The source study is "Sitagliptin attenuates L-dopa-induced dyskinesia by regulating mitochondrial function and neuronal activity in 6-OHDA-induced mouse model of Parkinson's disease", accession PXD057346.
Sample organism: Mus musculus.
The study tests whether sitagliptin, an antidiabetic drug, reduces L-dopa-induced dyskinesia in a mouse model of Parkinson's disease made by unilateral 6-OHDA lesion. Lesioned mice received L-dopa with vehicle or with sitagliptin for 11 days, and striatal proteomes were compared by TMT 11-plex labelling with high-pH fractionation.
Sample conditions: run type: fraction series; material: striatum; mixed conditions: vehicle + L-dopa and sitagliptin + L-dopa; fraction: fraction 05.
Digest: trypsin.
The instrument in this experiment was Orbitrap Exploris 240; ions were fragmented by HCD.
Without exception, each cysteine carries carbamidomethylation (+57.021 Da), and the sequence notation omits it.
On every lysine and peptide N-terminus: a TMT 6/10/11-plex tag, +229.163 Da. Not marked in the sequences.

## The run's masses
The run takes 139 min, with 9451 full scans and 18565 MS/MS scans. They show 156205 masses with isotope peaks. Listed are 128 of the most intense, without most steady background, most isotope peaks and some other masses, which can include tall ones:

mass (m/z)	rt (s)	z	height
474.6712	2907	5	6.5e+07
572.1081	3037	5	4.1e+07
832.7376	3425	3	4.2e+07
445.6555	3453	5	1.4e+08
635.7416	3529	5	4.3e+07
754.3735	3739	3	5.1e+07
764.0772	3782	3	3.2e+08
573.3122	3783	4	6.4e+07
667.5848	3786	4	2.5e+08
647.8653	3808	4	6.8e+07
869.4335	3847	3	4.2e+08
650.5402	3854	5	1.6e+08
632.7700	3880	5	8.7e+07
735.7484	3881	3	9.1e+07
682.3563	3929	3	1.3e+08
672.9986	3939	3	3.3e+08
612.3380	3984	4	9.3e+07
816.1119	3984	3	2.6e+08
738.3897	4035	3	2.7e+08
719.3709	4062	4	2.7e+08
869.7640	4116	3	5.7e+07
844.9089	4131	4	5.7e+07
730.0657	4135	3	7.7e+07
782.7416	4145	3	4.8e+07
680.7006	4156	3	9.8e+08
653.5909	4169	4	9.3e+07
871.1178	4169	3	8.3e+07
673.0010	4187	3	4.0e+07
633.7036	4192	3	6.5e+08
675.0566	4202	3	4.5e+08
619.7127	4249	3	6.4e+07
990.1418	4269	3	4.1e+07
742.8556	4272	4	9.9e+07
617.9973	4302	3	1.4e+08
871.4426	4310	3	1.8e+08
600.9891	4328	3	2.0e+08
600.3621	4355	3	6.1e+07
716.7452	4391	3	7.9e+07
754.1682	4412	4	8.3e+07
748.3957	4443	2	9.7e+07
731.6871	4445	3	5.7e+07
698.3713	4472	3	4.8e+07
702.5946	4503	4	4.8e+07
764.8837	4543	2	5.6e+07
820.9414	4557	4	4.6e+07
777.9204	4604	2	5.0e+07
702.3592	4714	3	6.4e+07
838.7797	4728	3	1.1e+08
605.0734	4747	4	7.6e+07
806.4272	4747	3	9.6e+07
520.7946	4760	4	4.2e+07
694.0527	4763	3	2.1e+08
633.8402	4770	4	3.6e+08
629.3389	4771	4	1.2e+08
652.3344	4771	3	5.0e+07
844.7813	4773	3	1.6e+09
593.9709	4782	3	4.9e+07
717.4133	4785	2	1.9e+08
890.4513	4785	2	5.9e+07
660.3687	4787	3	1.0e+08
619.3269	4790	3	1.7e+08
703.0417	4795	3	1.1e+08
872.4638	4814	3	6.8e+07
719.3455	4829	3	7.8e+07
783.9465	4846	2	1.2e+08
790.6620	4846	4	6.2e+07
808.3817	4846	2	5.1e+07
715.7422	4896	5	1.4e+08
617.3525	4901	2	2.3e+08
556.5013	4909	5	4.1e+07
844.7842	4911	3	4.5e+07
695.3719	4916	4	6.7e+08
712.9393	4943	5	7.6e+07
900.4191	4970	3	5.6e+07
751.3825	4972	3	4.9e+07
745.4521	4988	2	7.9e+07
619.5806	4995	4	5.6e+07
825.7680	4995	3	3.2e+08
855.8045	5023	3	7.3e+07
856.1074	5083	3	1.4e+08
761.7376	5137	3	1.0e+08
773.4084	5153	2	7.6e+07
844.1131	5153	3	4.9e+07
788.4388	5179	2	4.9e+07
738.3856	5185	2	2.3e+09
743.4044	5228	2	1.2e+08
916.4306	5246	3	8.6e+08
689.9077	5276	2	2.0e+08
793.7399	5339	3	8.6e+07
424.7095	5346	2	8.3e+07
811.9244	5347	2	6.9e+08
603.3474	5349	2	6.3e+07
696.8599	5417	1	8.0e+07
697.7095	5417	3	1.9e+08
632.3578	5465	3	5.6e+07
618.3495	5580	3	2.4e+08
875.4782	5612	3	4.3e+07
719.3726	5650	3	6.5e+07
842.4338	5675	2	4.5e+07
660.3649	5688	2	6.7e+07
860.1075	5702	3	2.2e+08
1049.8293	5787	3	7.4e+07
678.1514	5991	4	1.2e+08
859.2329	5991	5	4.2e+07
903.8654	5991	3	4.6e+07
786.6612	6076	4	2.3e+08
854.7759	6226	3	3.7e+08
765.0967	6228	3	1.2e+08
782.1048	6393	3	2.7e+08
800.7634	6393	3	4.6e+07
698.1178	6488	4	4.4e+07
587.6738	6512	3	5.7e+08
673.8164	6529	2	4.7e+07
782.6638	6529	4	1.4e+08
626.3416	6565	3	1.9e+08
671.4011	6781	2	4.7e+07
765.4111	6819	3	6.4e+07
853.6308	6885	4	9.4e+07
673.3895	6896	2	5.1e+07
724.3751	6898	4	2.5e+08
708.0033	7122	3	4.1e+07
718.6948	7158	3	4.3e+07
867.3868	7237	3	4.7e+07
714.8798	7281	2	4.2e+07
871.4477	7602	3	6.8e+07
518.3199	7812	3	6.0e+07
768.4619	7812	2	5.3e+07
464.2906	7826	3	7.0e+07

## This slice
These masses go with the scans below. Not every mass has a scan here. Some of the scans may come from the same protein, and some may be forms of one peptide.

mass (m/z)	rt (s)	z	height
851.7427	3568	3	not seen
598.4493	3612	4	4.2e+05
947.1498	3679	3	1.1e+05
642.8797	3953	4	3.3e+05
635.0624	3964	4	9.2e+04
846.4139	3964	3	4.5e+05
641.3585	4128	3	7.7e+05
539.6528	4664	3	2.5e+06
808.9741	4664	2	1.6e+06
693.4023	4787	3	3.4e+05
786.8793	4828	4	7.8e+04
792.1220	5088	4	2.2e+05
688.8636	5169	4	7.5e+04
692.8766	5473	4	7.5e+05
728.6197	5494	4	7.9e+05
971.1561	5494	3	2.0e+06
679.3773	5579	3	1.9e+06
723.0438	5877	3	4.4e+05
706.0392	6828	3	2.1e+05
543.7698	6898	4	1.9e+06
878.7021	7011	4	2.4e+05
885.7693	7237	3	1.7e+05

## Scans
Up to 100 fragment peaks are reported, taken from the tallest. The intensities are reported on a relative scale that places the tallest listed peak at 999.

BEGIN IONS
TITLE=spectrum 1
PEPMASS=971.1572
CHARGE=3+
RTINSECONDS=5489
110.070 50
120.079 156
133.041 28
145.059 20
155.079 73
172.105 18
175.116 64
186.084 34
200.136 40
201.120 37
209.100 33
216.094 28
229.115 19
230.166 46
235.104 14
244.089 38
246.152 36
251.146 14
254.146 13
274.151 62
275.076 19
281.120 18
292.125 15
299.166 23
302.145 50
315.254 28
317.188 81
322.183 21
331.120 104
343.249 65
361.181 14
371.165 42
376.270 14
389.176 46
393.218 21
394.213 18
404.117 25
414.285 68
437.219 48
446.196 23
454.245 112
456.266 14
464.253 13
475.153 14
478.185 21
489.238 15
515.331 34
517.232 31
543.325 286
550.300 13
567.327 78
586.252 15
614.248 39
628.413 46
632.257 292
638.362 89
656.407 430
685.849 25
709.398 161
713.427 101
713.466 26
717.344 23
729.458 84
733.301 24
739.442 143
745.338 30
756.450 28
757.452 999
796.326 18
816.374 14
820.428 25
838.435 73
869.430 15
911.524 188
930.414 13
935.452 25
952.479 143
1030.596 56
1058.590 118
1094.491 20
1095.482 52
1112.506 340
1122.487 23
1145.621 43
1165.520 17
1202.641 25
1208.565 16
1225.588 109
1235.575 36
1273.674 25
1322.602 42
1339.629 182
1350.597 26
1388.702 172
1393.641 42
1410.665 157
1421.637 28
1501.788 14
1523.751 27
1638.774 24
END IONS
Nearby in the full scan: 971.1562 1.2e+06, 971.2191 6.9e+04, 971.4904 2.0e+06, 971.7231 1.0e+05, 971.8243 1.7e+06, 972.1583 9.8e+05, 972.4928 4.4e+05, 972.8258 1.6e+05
Peak assignments:
110.07  imm(H)
120.08  imm(F)
133.04  imm(C(cam))
145.06  int(SG)
155.08  int(PG)
175.12  y1
186.08  int(AN)
201.12  int(DI-CO)
209.10  int(HA)
216.09  int(SGA)
229.12  int(DI)
230.17  cleaved tag
235.10  int(FS)
244.09  int(NE)
246.15  y2
251.15  int(LH)
275.08  int(CN)
292.13  int(GFS)
299.17  int(IAN)
302.15  int(PGF)
315.25  a1
317.19  y3
322.18  int(ALH)
331.12  int(SGAD)
343.25  b1
389.18  int(PGFS)
393.22  int(AALH)
404.12  int(CNE)
414.29  b2
437.22  y4-NH3
446.20  int(PGFSG)
454.25  y4
475.15  int(CNEA)
515.33  a3
517.23  int(PGFSGA)
543.33  b3
550.30  y5-NH3
567.33  y5
628.41  a4
638.36  y6
656.41  b4
709.40  y7
729.46  a5
739.44  b5-H2O
757.45  b5
820.43  y8-H2O
838.44  y8
911.52  b7
935.45  y9-NH3
952.48  y9
1030.60  a8
1058.59  b8
1094.49  y10-H2O
1095.48  y10-NH3
1112.51  y10
1145.62  b9
1202.64  b10
1208.57  y11-NH3
1225.59  y11
1273.67  b11
1322.60  y12-NH3
1339.63  y12
1388.70  b12
1393.64  y13-NH3
1410.67  y13
1501.79  b13
1523.75  y14
1638.77  y15
Suggested sequence: LAELTPGFSGADIANICNEAALHAAR
Match probability: 0.99
Close rivals: none

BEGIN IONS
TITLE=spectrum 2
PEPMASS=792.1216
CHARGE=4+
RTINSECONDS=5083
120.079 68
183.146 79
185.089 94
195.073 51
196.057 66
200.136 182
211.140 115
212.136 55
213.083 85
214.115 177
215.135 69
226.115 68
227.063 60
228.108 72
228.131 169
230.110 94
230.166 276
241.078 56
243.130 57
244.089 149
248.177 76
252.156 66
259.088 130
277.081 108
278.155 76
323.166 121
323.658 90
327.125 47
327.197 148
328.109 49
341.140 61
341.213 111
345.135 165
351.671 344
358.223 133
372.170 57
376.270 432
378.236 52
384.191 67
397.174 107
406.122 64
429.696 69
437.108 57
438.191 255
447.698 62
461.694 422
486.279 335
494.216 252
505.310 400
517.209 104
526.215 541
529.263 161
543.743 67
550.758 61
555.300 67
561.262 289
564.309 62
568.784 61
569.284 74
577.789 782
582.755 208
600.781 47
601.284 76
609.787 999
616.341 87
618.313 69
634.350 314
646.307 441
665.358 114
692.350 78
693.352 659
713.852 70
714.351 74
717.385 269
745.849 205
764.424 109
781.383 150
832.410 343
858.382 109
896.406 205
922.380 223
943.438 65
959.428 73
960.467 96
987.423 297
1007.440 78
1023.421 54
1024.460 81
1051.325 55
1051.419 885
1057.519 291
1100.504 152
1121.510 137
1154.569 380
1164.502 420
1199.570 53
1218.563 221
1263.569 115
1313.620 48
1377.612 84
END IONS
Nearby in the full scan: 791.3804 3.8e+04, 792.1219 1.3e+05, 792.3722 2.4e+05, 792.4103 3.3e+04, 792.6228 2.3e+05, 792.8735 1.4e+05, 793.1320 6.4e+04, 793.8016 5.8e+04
Peak assignments:
230.17  cleaved tag
323.17  int(PPQ)
327.13  int(TQD-H2O)
327.20  int(LVN)
341.14  int(QDP)
341.21  int(NLI)
345.14  int(TQD)
358.22  b1
372.17  int(EEL)
376.27  y1
406.12  int(M[Oxidation]EE)
437.11  int(CM[Oxidation]E)
438.19  int(QDPP)
486.28  b2
505.31  y2
529.26  y7-CH4SO²⁺
561.26  y7²⁺
577.79  y8-CH4SO²⁺
600.78  y8-H2O²⁺
609.79  y8²⁺
616.34  y3-H2O
618.31  a3
634.35  y3
646.31  b3
717.39  y4-CH4SO
781.38  y4
832.41  y5-CH4SO
858.38  b5-CH4SO
896.41  y5
922.38  b5
943.44  y14-NH3²⁺
960.47  y6-CH4SO
987.42  b6-CH4SO
1007.44  y6-NH3
1023.42  a6
1024.46  y6
1051.42  b6
1057.52  y7-CH4SO
1100.50  b7-CH4SO
1121.51  y7
1154.57  y8-CH4SO
1164.50  b7
1199.57  b8-CH4SO
1218.56  y8
1263.57  b8
1313.62  b9-CH4SO
1377.61  b9
Suggested sequence: QQCM[Oxidation]EELVNLITQDPPQDM[Oxidation]EEK
Match probability: 0.99
Close rivals: none

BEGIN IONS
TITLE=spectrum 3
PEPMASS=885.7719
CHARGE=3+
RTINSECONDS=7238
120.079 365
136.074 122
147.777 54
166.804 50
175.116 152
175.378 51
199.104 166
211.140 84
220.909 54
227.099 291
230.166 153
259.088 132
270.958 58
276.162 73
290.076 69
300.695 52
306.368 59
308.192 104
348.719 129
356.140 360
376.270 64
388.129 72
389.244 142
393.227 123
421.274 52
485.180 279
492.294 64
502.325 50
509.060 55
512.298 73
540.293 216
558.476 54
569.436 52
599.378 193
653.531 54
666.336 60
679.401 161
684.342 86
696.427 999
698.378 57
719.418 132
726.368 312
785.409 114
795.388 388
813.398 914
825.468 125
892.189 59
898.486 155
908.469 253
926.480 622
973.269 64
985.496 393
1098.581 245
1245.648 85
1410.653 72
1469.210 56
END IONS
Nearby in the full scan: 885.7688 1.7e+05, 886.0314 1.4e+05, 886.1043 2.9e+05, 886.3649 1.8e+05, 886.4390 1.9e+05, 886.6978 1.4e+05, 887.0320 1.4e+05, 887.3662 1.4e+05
Peak assignments:
120.08  imm(F)
136.07  imm(Y)
175.12  y1
199.10  int(PE-CO)
211.14  int(IP)
227.10  int(PE)
230.17  cleaved tag
259.09  int(EE)
276.16  y2
290.08  int(CE)
308.19  int(PPL)
348.72  y6²⁺
356.14  int(PEE)
388.13  int(EEE)
389.24  y3
393.23  b1
421.27  int(PPLI)
485.18  int(PEEE)
502.33  y4
512.30  a2
540.29  b2
599.38  y5
679.40  y6-NH3
696.43  y6
698.38  a3
726.37  b3
785.41  a4
795.39  b4-H2O
813.40  b4
825.47  y7
898.49  a5
908.47  b5-H2O
926.48  b5
985.50  y8
1098.58  y9
1245.65  y10
1410.65  b9
Suggested sequence: YFWSIPEEEFLCEPPLITR
Match probability: 0.99
Close rivals: none

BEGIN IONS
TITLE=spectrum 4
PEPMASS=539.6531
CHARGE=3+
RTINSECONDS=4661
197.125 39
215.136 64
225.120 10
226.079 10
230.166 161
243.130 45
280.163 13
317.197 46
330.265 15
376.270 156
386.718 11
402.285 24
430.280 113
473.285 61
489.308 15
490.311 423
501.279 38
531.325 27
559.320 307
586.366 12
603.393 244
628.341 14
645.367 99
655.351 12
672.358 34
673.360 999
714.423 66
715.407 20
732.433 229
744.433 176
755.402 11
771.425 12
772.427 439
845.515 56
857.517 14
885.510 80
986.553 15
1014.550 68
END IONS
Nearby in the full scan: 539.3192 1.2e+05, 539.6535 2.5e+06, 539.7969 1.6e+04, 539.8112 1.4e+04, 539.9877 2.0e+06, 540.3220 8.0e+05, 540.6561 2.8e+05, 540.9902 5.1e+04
Peak assignments:
215.14  int(LE-CO)
225.12  int(LE-H2O)
230.17  cleaved tag
243.13  int(LE)
317.20  b1
376.27  y1
402.29  a2
430.28  b2
473.29  y2-NH3
490.31  y2
531.33  a3
559.32  b3
586.37  y3-NH3
603.39  y3
645.37  a4
655.35  b4-H2O
673.36  b4
714.42  y4-H2O
715.41  y4-NH3
732.43  y4
744.43  a5
755.40  b5-NH3
772.43  b5
845.52  y5
857.52  a6
885.51  b6
986.55  a7
1014.55  b7
Suggested sequence: SLENVLEINK
Match probability: 0.99
Close rivals: none

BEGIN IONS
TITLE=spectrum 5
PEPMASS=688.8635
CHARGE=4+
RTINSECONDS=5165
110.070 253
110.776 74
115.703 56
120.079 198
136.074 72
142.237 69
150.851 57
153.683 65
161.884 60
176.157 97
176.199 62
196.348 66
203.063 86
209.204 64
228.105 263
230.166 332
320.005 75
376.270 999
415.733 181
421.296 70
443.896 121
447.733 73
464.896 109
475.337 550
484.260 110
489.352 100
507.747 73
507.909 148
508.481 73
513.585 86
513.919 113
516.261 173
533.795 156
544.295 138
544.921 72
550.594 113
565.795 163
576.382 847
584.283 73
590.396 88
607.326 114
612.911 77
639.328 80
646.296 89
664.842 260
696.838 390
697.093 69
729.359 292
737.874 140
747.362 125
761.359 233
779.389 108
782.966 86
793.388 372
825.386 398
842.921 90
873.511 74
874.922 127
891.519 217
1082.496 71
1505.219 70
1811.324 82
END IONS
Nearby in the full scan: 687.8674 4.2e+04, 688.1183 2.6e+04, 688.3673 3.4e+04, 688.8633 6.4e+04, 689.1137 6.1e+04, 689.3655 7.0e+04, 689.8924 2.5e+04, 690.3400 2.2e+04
Peak assignments:
110.07  imm(H)
120.08  imm(F)
203.06  int(DS)
230.17  cleaved tag
376.27  y1
447.73  b5²⁺
464.90  b9³⁺
475.34  y2
507.75  b6-NH3²⁺
507.91  b10³⁺
516.26  b6²⁺
550.59  b11³⁺
565.80  b7²⁺
576.38  y3
639.33  b8²⁺
696.84  b9²⁺
761.36  b10²⁺
825.39  b11²⁺
873.51  y6-H2O
874.92  b12²⁺
891.52  y6
Suggested sequence: M[Oxidation]RFVDHVFDEQVIDSLTVK
Match probability: 0.99
Close rivals: none

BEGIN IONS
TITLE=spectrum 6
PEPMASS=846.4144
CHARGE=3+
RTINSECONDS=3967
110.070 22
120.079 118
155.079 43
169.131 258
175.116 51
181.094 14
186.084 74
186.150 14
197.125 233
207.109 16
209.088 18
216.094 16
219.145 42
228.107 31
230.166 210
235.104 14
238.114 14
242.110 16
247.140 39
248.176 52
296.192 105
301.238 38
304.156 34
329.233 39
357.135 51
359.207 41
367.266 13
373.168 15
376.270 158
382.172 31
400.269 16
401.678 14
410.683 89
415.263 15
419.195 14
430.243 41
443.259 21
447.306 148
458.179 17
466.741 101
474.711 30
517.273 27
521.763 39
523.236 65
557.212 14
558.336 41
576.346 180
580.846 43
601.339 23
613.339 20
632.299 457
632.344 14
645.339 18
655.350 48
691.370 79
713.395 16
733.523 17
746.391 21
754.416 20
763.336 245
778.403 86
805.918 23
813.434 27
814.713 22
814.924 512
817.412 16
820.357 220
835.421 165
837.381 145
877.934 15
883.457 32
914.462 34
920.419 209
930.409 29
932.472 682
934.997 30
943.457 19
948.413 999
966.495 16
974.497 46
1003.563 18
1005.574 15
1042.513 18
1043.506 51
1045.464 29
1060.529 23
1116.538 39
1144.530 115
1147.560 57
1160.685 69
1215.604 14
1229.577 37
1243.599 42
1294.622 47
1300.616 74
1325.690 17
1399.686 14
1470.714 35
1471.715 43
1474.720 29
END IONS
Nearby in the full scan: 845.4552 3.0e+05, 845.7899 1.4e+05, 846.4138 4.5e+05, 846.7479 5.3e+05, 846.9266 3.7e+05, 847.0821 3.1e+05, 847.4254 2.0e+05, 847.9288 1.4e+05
Peak assignments:
120.08  imm(F)
155.08  int(PG)
169.13  int(PV-CO)
186.08  int(GQ)
197.13  int(PV)
207.11  int(FS-CO)
216.09  int(SQ)
219.15  int(VF-CO)
230.17  cleaved tag
235.10  int(FS)
242.11  int(PGS)
247.14  int(VF)
296.19  int(PVV)
357.14  int(PGSD)
359.21  b1
376.27  y1
430.24  b2
443.26  int(PVVF)
447.31  y2
466.74  y7²⁺
517.27  b3
521.76  y8-H2O²⁺
557.21  int(PGSDEA)
558.34  y3-H2O
576.35  y3
632.30  b4
691.37  y4
763.34  b5
778.40  y5
817.41  y6-H2O
820.36  b6
835.42  y6
914.46  y7-H2O
920.42  a7
930.41  b7-H2O
932.47  y7
948.41  b7
1042.51  y8-H2O
1043.51  y8-NH3
1045.46  b8
1060.53  y8
1116.54  a9
1144.53  b9
1147.56  y9
1215.60  a10
1243.60  b10
1294.62  y10
Suggested sequence: EASDMGQPVVFSQPGSDEAK
Match probability: 0.99
Close rivals: none

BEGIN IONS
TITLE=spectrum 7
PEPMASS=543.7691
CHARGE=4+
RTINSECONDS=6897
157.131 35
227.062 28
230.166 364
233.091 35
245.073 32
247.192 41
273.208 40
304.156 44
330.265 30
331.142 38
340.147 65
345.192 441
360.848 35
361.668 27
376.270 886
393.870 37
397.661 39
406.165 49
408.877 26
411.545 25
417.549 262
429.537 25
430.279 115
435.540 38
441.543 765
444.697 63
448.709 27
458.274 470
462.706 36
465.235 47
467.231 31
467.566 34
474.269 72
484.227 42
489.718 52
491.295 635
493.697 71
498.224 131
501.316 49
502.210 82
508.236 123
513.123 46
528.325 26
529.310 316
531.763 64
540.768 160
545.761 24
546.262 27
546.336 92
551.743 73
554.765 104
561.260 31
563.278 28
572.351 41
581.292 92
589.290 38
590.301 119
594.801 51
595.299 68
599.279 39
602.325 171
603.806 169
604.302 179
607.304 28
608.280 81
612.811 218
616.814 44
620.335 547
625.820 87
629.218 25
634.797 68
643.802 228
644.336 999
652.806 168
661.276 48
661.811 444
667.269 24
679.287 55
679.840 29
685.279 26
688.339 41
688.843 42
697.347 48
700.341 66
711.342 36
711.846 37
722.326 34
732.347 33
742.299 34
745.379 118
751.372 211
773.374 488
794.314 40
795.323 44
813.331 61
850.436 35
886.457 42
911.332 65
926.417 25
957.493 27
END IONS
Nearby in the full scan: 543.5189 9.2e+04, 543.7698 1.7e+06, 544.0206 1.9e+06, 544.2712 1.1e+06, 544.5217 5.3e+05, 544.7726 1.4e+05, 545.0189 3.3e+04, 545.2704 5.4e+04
Peak assignments:
227.06  int(DE-H2O)
230.17  cleaved tag
245.07  int(DE)
345.19  b1
376.27  y1
430.28  a2
458.27  b2
474.27  y2-NH3
491.30  y2
493.70  y6-NH3²⁺
501.32  a3
502.21  y6²⁺
513.12  int(D[Cation:Ca]VME)
529.31  b3
551.74  y7²⁺
599.28  y8-H2O²⁺
602.33  y3-H2O
608.28  y8²⁺
620.34  y3
634.80  y9-H2O²⁺
643.80  y9²⁺
644.34  b4
700.34  y10²⁺
745.38  a5
751.37  y4
773.37  b5
850.44  y5
886.46  b6
957.49  b7
Suggested sequence: DLADELALVDVMEDK with a calcium ion in place of two protons (+37.947 Da) (unlocalised)
Match probability: 0.90
Close rivals: none

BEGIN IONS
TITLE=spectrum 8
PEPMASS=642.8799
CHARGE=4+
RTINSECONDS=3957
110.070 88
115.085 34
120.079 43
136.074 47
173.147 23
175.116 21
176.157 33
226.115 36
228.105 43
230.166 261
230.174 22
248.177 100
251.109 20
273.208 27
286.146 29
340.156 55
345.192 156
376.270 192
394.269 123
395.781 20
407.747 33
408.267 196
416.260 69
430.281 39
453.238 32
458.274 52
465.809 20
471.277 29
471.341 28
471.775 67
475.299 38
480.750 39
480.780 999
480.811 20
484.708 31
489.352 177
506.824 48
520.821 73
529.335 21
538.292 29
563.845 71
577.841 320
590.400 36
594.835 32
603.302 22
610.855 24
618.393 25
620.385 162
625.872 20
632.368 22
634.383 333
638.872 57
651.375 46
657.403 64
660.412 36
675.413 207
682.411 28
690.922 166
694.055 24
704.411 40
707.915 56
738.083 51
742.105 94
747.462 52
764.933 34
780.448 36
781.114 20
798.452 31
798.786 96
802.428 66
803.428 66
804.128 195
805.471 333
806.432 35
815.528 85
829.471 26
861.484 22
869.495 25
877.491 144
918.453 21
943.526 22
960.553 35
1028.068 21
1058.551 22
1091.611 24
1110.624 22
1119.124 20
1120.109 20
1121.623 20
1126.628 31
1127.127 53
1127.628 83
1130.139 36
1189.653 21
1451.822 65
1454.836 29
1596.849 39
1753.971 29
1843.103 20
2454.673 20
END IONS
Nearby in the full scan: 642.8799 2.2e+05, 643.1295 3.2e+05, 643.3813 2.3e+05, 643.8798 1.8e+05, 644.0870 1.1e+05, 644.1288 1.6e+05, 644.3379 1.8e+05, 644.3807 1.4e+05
Peak assignments:
226.12  int(PQ)
230.17  cleaved tag
286.15  int(ER)
340.16  int(PQN)
345.19  b1
376.27  y1
407.75  y5-NH3²⁺
408.27  b3²⁺
416.26  y5²⁺
430.28  a2
453.24  int(PQNL)
458.27  b2
471.34  y2-H2O
471.78  y6-H2O²⁺
480.78  y6²⁺
489.35  y2
520.82  b5²⁺
538.29  y7²⁺
577.84  b6²⁺
594.84  y8²⁺
618.39  y3
625.87  b7-NH3²⁺
634.38  b7²⁺
651.38  y9²⁺
657.40  y4-H2O
675.41  y4
682.41  b8-NH3²⁺
690.92  b8²⁺
694.06  b14³⁺
704.41  y14³⁺
707.92  y10²⁺
742.11  y15³⁺
747.46  b9²⁺
764.93  y11²⁺
815.53  b3
869.50  b11²⁺
877.49  y13²⁺
943.53  y6-NH3
960.55  y6
1058.55  y7-NH3
1753.97  y13
Suggested sequence: DLKPQNLLIN[Deamidated]ERGELK
Match probability: 0.99
Close rivals: none

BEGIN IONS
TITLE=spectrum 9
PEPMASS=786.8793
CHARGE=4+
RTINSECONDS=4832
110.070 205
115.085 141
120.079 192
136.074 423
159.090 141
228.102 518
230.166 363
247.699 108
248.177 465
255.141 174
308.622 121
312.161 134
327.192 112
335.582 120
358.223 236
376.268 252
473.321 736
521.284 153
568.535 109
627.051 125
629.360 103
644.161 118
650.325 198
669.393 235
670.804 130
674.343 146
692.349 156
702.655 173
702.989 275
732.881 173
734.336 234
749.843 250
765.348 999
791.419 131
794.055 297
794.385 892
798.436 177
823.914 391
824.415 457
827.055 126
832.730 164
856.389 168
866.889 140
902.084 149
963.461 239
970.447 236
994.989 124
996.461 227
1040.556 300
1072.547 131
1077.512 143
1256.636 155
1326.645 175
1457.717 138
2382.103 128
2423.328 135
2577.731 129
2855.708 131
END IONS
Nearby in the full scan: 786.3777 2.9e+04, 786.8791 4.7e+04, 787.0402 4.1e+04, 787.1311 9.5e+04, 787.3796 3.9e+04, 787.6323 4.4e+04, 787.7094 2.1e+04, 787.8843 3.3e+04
Peak assignments:
136.07  imm(Y)
230.17  cleaved tag
255.14  y2-NH3
312.16  y3-NH3
358.22  b1
521.28  b2
650.33  b3
669.39  y6
749.84  b10²⁺
765.35  b4
794.06  y20³⁺
798.44  y7
823.91  y14²⁺
824.42  y14²⁺+i
866.89  b12²⁺
1040.56  y9
1256.64  y11
Suggested sequence: QYEN[Deamidated]ARVEYDAYRTDLEELNLGPR
Match probability: 0.90
Close rivals: none

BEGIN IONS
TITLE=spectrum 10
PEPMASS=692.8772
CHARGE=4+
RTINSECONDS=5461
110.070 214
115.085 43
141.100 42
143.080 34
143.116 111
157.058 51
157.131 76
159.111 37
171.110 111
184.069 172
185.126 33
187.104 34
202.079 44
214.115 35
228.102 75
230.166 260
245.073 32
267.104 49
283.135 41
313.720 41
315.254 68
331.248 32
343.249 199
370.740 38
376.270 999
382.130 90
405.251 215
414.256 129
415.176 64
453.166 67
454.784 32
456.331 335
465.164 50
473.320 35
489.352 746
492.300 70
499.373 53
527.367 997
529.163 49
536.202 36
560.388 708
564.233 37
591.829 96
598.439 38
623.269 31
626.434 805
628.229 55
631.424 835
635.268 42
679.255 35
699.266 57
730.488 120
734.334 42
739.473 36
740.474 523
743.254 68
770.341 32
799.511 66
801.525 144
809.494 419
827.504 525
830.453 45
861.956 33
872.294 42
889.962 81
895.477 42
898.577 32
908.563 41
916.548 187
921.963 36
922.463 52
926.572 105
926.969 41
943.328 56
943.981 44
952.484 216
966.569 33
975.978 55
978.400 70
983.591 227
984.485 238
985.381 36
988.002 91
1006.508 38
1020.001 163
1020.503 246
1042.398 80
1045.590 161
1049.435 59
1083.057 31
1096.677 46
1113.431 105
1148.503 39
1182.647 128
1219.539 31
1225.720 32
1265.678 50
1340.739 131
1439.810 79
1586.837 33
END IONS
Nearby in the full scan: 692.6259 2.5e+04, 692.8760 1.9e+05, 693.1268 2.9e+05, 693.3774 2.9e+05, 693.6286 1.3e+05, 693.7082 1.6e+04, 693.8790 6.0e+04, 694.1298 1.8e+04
Peak assignments:
110.07  imm(H)
115.09  int(AA-CO)
143.08  int(AA)
143.12  int(AV-CO)
157.13  int(LA-CO)
159.11  int(SV-CO)
171.11  int(AV)
184.07  int(NS-H2O)
185.13  int(LA)
187.10  int(SV)
202.08  int(NS)
214.12  int(VN)
230.17  cleaved tag
245.07  int(ED)
267.10  int(HE)
315.25  a1
343.25  b1
376.27  y1
382.13  int(HED)
415.18  int(GLED)
453.17  int(HEDA)
456.33  b2
489.35  y2
499.37  a3
527.37  b3
529.16  int(M[Oxidation]HED)
560.39  y3
591.83  y9²⁺
598.44  a4
626.43  b4
631.42  y4
730.49  y5
740.47  b5
799.51  a6
801.53  y6
809.49  b6-H2O
827.50  b6
889.96  y15-CH4SO²⁺
898.58  a7
908.56  b7-H2O
916.55  y7
921.96  y15²⁺
922.46  y15²⁺+i
926.57  b7
926.97  b15²⁺
966.57  b8-NH3
975.98  b16-NH3²⁺
983.59  b8
984.49  b16²⁺
1020.00  b17²⁺
1020.50  b17²⁺+i
1045.59  y8
1096.68  b9
1182.65  y9
1225.72  b10
1265.68  y10-CH4SO
1340.74  b11
1439.81  b12
1586.84  b13
Suggested sequence: ILAVNSVGLEDVM[Oxidation]HEDAVAALK
Match probability: 0.99
Close rivals: none

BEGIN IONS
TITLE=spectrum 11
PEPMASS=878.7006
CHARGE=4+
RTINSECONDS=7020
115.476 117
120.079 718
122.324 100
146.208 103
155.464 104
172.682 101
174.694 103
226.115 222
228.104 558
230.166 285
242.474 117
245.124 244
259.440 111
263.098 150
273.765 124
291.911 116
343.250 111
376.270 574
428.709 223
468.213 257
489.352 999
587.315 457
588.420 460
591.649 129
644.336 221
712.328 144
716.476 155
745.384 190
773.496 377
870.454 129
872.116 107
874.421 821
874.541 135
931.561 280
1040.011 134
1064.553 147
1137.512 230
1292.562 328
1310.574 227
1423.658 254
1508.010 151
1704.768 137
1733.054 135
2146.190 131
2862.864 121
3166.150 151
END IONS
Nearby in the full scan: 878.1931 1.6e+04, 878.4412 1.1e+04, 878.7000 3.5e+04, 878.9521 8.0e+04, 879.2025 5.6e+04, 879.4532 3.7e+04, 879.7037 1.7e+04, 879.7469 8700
Peak assignments:
120.08  imm(F)
226.12  int(PQ)
230.17  cleaved tag
245.12  int(PF)
263.10  int(FD)
343.25  b1
376.27  y1
468.21  int(PQNQ)
489.35  y2
587.32  b3
588.42  y3
644.34  b4
712.33  int(PQNQPF)
716.48  y4
745.38  b5
773.50  y5
874.42  b6
874.54  y6
931.56  y7
1292.56  b10-H2O
1310.57  b10
1423.66  b11
Suggested sequence: LEDGTEFDSSLPQNQPFVFSLGTGQVIK
Match probability: 0.99
Close rivals: none

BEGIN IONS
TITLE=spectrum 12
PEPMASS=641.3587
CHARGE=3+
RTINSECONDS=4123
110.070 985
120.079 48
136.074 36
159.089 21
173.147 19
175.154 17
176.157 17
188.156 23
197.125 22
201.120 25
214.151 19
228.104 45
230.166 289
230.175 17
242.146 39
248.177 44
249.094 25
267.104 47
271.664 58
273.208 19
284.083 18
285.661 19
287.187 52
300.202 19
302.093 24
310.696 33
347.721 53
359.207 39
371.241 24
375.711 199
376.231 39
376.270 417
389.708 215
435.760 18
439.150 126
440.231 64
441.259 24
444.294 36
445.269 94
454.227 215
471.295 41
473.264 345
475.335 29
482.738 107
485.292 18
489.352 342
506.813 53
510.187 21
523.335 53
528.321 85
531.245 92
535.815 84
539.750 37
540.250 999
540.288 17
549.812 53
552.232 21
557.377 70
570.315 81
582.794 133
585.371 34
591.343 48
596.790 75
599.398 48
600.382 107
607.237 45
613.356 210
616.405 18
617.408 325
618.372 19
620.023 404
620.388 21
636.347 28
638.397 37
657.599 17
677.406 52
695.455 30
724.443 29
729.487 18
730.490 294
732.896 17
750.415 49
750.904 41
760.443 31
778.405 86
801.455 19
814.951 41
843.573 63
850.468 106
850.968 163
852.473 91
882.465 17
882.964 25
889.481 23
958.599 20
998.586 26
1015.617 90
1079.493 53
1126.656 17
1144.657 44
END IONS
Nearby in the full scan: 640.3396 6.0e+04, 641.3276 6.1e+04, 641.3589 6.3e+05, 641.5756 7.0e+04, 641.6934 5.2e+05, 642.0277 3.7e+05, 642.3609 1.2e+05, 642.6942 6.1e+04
Peak assignments:
110.07  imm(H)
159.09  imm(W)
214.15  int(LQ-CO)
230.17  cleaved tag
242.15  int(LQ)
249.09  int(HE-H2O)
267.10  int(HE)
284.08  int(EGD-H2O)
287.19  b1
302.09  int(EGD)
376.27  y1
389.71  b5²⁺
439.15  int(HEGD)
445.27  a2
454.23  b6²⁺
471.30  y6-NH3²⁺
473.26  b2
482.74  b7²⁺
489.35  y2
531.25  b8-H2O²⁺
540.25  b8²⁺
570.32  b3
596.79  b9²⁺
599.40  y3-H2O
600.38  y3-NH3
607.24  int(PAHEGD)
617.41  y3
730.49  y4
750.42  a5
778.41  b5
843.57  y5
958.60  y6
998.59  y7-NH3
1015.62  y7
1079.49  b8
1126.66  y8-H2O
1144.66  y8
Suggested sequence: GWPAHEGDILQIK
Match probability: 0.99
Close rivals: none

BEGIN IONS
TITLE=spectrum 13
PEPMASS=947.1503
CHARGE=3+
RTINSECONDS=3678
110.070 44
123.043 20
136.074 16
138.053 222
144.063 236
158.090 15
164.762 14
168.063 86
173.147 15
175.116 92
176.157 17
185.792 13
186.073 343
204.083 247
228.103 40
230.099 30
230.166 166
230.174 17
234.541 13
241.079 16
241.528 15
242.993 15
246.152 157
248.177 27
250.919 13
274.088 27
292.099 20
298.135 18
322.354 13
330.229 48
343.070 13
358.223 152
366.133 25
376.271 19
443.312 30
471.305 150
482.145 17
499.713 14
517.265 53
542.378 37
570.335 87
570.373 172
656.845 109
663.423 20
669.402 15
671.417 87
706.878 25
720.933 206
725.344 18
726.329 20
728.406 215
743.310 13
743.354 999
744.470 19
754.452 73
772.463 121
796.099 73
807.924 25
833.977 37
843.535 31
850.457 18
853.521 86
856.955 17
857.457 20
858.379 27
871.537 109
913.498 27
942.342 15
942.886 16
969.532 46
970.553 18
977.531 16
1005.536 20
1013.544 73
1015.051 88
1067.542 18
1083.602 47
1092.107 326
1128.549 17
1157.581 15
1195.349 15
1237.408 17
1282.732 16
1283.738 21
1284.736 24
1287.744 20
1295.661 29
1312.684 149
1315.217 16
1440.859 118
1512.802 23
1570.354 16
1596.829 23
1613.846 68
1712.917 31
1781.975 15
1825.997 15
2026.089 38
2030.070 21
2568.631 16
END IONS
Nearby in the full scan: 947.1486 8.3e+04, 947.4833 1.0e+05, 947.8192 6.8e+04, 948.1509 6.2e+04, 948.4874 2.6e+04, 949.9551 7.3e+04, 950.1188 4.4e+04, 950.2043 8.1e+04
Peak assignments:
138.05  oxonium HexNAc fragment
144.06  oxonium HexNAc fragment
158.09  y1-NH3
168.06  oxonium HexNAc-2H2O
175.12  y1
186.07  oxonium HexNAc-H2O
204.08  oxonium HexNAc
230.17  cleaved tag
246.15  y2
274.09  oxonium NeuAc-H2O
292.10  oxonium NeuAc
298.14  int(PEA)
330.23  a1
358.22  b1
366.13  oxonium HexHexNAc
443.31  a2
471.31  b2
517.27  y5
542.38  a3
570.34  int(PKD)
570.37  b3
656.85  y10²⁺
663.42  b8²⁺
669.40  int(VPKD)
671.42  b4
720.93  b9²⁺
725.34  y7-H2O
726.33  y7-NH3
728.41  Y0³⁺
743.35  y7
744.47  a5
754.45  b5-H2O
772.46  b5
796.10  Y1³⁺
833.98  b11²⁺
843.54  a6
853.52  b6-H2O
858.38  y8
871.54  b6
913.50  y15²⁺
969.53  b14²⁺
1092.11  Y0²⁺
1295.66  y10-NH3
1312.68  y10
1440.86  b9
1512.80  y12
1596.83  y13-NH3
1613.85  y13
1712.92  y14
1826.00  y15
Suggested sequence: QLVTTVPKDPEAAEAR plus O-linked sugar of composition HexNAc1Hex1NeuAc1 (+656.228 Da), site not determined
Match probability: 0.90
Close rivals: none

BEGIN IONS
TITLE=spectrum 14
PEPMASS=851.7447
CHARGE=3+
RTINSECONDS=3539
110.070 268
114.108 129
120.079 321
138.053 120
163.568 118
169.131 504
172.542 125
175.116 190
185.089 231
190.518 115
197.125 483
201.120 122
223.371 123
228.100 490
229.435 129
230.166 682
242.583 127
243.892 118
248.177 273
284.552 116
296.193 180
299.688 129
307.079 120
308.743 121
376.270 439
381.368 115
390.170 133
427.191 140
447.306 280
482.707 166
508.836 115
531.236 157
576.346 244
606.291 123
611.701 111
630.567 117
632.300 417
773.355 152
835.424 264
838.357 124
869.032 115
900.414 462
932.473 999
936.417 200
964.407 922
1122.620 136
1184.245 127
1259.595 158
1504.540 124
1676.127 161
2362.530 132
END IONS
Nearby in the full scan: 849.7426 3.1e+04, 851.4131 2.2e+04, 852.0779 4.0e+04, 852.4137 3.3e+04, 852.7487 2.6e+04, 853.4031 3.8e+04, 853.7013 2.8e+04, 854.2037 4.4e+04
Relative to scan 6, this peptide measures about 15.99 Da heavier. Recurring here: scan 6's b4, y1, y2, y3, y6 and y7. Moved by the same mass: that scan's b7 to 964.41, b10 to 1259.60.
Peak assignments:
120.08  imm(F)
230.17  cleaved tag
296.19  int(PVV)
376.27  y1
447.31  y2
576.35  y3
632.30  b4
835.42  y6
900.41  b7-CH4SO
932.47  y7
936.42  a7
964.41  b7
1259.60  b10
Suggested sequence: EASDM[Oxidation]GQPVVFSQPGSDEAK
Match probability: 0.90
Close rivals: none

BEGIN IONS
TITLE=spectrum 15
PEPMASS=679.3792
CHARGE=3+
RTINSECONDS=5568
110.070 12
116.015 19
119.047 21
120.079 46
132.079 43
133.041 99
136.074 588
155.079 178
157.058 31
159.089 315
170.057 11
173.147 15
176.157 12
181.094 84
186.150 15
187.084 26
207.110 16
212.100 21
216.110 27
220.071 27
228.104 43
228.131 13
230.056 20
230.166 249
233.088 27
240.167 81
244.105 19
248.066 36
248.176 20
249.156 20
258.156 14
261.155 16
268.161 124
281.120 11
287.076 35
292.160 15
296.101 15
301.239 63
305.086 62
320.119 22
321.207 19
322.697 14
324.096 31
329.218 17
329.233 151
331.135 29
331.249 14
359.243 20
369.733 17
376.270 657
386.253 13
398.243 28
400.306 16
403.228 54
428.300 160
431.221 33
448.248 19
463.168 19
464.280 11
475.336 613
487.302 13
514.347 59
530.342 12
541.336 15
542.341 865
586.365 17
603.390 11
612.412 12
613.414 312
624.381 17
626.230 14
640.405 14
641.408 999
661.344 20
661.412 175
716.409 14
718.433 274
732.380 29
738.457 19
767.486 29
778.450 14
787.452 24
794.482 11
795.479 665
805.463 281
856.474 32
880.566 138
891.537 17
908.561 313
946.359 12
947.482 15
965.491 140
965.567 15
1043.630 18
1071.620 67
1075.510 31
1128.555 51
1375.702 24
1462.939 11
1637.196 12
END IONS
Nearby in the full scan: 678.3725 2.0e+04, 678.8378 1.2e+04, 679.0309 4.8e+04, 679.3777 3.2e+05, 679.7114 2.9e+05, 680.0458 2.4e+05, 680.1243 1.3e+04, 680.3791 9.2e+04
Peak assignments:
133.04  imm(C(cam))
136.07  imm(Y)
155.08  int(PG)
159.09  imm(W)
216.11  int(GW-CO)
220.07  int(CS-CO)
230.06  int(CS-H2O)
230.17  cleaved tag
244.11  int(GW)
248.07  int(CS)
268.16  int(PGL)
287.08  int(CSG-H2O)
296.10  int(YC-CO)
301.24  a1
305.09  int(CSG)
322.70  y3-NH3²⁺
324.10  int(YC)
329.23  b1
331.14  int(SGW)
359.24  y1-NH3
376.27  y1
400.31  a2
428.30  b2
431.22  int(PGLY)
475.34  y2
514.35  a3
542.34  b3
613.41  a4
624.38  b4-NH3
641.41  b4
661.41  y3
718.43  y4
738.46  b5
767.49  a6
778.45  b6-NH3
787.45  y5-H2O
795.48  b6
805.46  y5
880.57  a7
891.54  b7-NH3
908.56  b7
947.48  y6-H2O
965.49  y6
1043.63  a8
1071.62  b8
1128.56  y7
1375.70  b11
Suggested sequence: VVNVPGLYCSGWVK
Match probability: 0.90
Close rivals: none

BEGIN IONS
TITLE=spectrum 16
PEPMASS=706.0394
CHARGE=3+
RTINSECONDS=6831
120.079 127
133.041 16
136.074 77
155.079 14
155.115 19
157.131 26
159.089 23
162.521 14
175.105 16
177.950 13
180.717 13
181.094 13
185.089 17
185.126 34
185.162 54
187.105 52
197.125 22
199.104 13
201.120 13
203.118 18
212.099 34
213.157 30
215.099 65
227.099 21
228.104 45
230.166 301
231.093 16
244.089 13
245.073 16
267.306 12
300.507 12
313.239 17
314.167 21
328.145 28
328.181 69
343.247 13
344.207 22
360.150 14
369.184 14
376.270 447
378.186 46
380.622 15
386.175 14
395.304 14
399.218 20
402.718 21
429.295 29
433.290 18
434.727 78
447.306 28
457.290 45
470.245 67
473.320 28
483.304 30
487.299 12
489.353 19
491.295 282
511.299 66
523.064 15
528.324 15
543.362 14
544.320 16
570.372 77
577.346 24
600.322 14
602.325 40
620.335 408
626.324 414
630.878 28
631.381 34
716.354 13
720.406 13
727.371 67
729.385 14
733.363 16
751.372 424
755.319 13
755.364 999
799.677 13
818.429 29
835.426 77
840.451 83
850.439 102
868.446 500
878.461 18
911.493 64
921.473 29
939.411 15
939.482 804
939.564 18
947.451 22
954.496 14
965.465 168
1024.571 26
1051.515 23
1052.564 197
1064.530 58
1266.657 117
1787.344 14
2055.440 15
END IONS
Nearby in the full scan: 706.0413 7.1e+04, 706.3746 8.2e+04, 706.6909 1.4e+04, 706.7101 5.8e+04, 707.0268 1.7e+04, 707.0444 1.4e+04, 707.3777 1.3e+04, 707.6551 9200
Compared with scan 7, the neutral mass is about 55.95 Da lighter. The peaks in common include that scan's y1, y2, y3, y4 and y5.
Peak assignments:
157.13  int(LA-CO)
185.13  int(LA)
185.16  int(LV-CO)
187.11  int(VD-CO)
213.16  int(LV)
215.10  int(VD)
230.17  cleaved tag
245.07  int(DE)
314.17  int(ELA)
328.18  int(LVD)
360.15  int(VME)
376.27  y1
399.22  int(ALVD)
483.30  a3
491.30  y2
511.30  b3
602.33  y3-H2O
620.34  y3
626.32  b4
727.37  a5
733.36  y4-H2O
751.37  y4
755.36  b5
840.45  a6
850.44  y5
868.45  b6
911.49  a7
921.47  b7-H2O
939.48  b7
947.45  y6-H2O
965.47  y6
1024.57  a8
1052.56  b8
1064.53  y7
1266.66  b10
Suggested sequence: D[Dehydrated]LADELALVDVMEDK
Match probability: 0.85
Close rivals: none

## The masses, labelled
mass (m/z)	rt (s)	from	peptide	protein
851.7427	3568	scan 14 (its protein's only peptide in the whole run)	EASDM[Oxidation]GQPVVFSQPGSDEAK	Nubpl (rests on one peptide)
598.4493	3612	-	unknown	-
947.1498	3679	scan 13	QLVTTVPKDPEAAEAR with O-linked sugar of composition HexNAc1Hex1NeuAc1 (+656.228 Da) (unlocalised)	Vcan
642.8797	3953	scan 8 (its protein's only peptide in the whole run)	DLKPQNLLIN[Deamidated]ERGELK	Cdk16 (or a close relative) (rests on one peptide)
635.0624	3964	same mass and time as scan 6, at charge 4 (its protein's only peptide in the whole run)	EASDMGQPVVFSQPGSDEAK	Nubpl (rests on one peptide)
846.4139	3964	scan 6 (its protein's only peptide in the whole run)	EASDMGQPVVFSQPGSDEAK	Nubpl (rests on one peptide)
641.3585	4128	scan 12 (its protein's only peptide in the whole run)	GWPAHEGDILQIK	Wdr81 (rests on one peptide)
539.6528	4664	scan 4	SLENVLEINK	Dlg4
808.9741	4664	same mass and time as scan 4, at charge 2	SLENVLEINK	Dlg4
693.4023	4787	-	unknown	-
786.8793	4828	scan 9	QYEN[Deamidated]ARVEYDAYRTDLEELNLGPR	Arfip1
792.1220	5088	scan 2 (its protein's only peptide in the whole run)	QQCM[Oxidation]EELVNLITQDPPQDM[Oxidation]EEK	Ppp6r2 (rests on one peptide)
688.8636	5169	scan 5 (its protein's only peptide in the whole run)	M[Oxidation]RFVDHVFDEQVIDSLTVK	Rpn1 (rests on one peptide)
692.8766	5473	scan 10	ILAVNSVGLEDVM[Oxidation]HEDAVAALK	Dlg4
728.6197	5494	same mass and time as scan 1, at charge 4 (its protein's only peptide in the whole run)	LAELTPGFSGADIANICNEAALHAAR	Spg7 (rests on one peptide)
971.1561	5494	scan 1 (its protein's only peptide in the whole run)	LAELTPGFSGADIANICNEAALHAAR	Spg7 (rests on one peptide)
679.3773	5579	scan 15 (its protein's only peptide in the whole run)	VVNVPGLYCSGWVK	Fdxr (rests on one peptide)
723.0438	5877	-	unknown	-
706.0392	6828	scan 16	D[Dehydrated]LADELALVDVMEDK	Ldha
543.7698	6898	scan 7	DLADELALVDVMEDK and a calcium ion in place of two protons (+37.947 Da), position not fixed by the fragments	Ldha
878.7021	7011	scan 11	LEDGTEFDSSLPQNQPFVFSLGTGQVIK	Fkbp2
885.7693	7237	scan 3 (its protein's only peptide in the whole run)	YFWSIPEEEFLCEPPLITR	Lrfn5 (or a close relative) (rests on one peptide)

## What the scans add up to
- Scans 4 and 10: 2 peptides of Disks large homolog 4 (Dlg4, Q62108). These scans cover residues 212-233 and 654-663 of its 724 residues.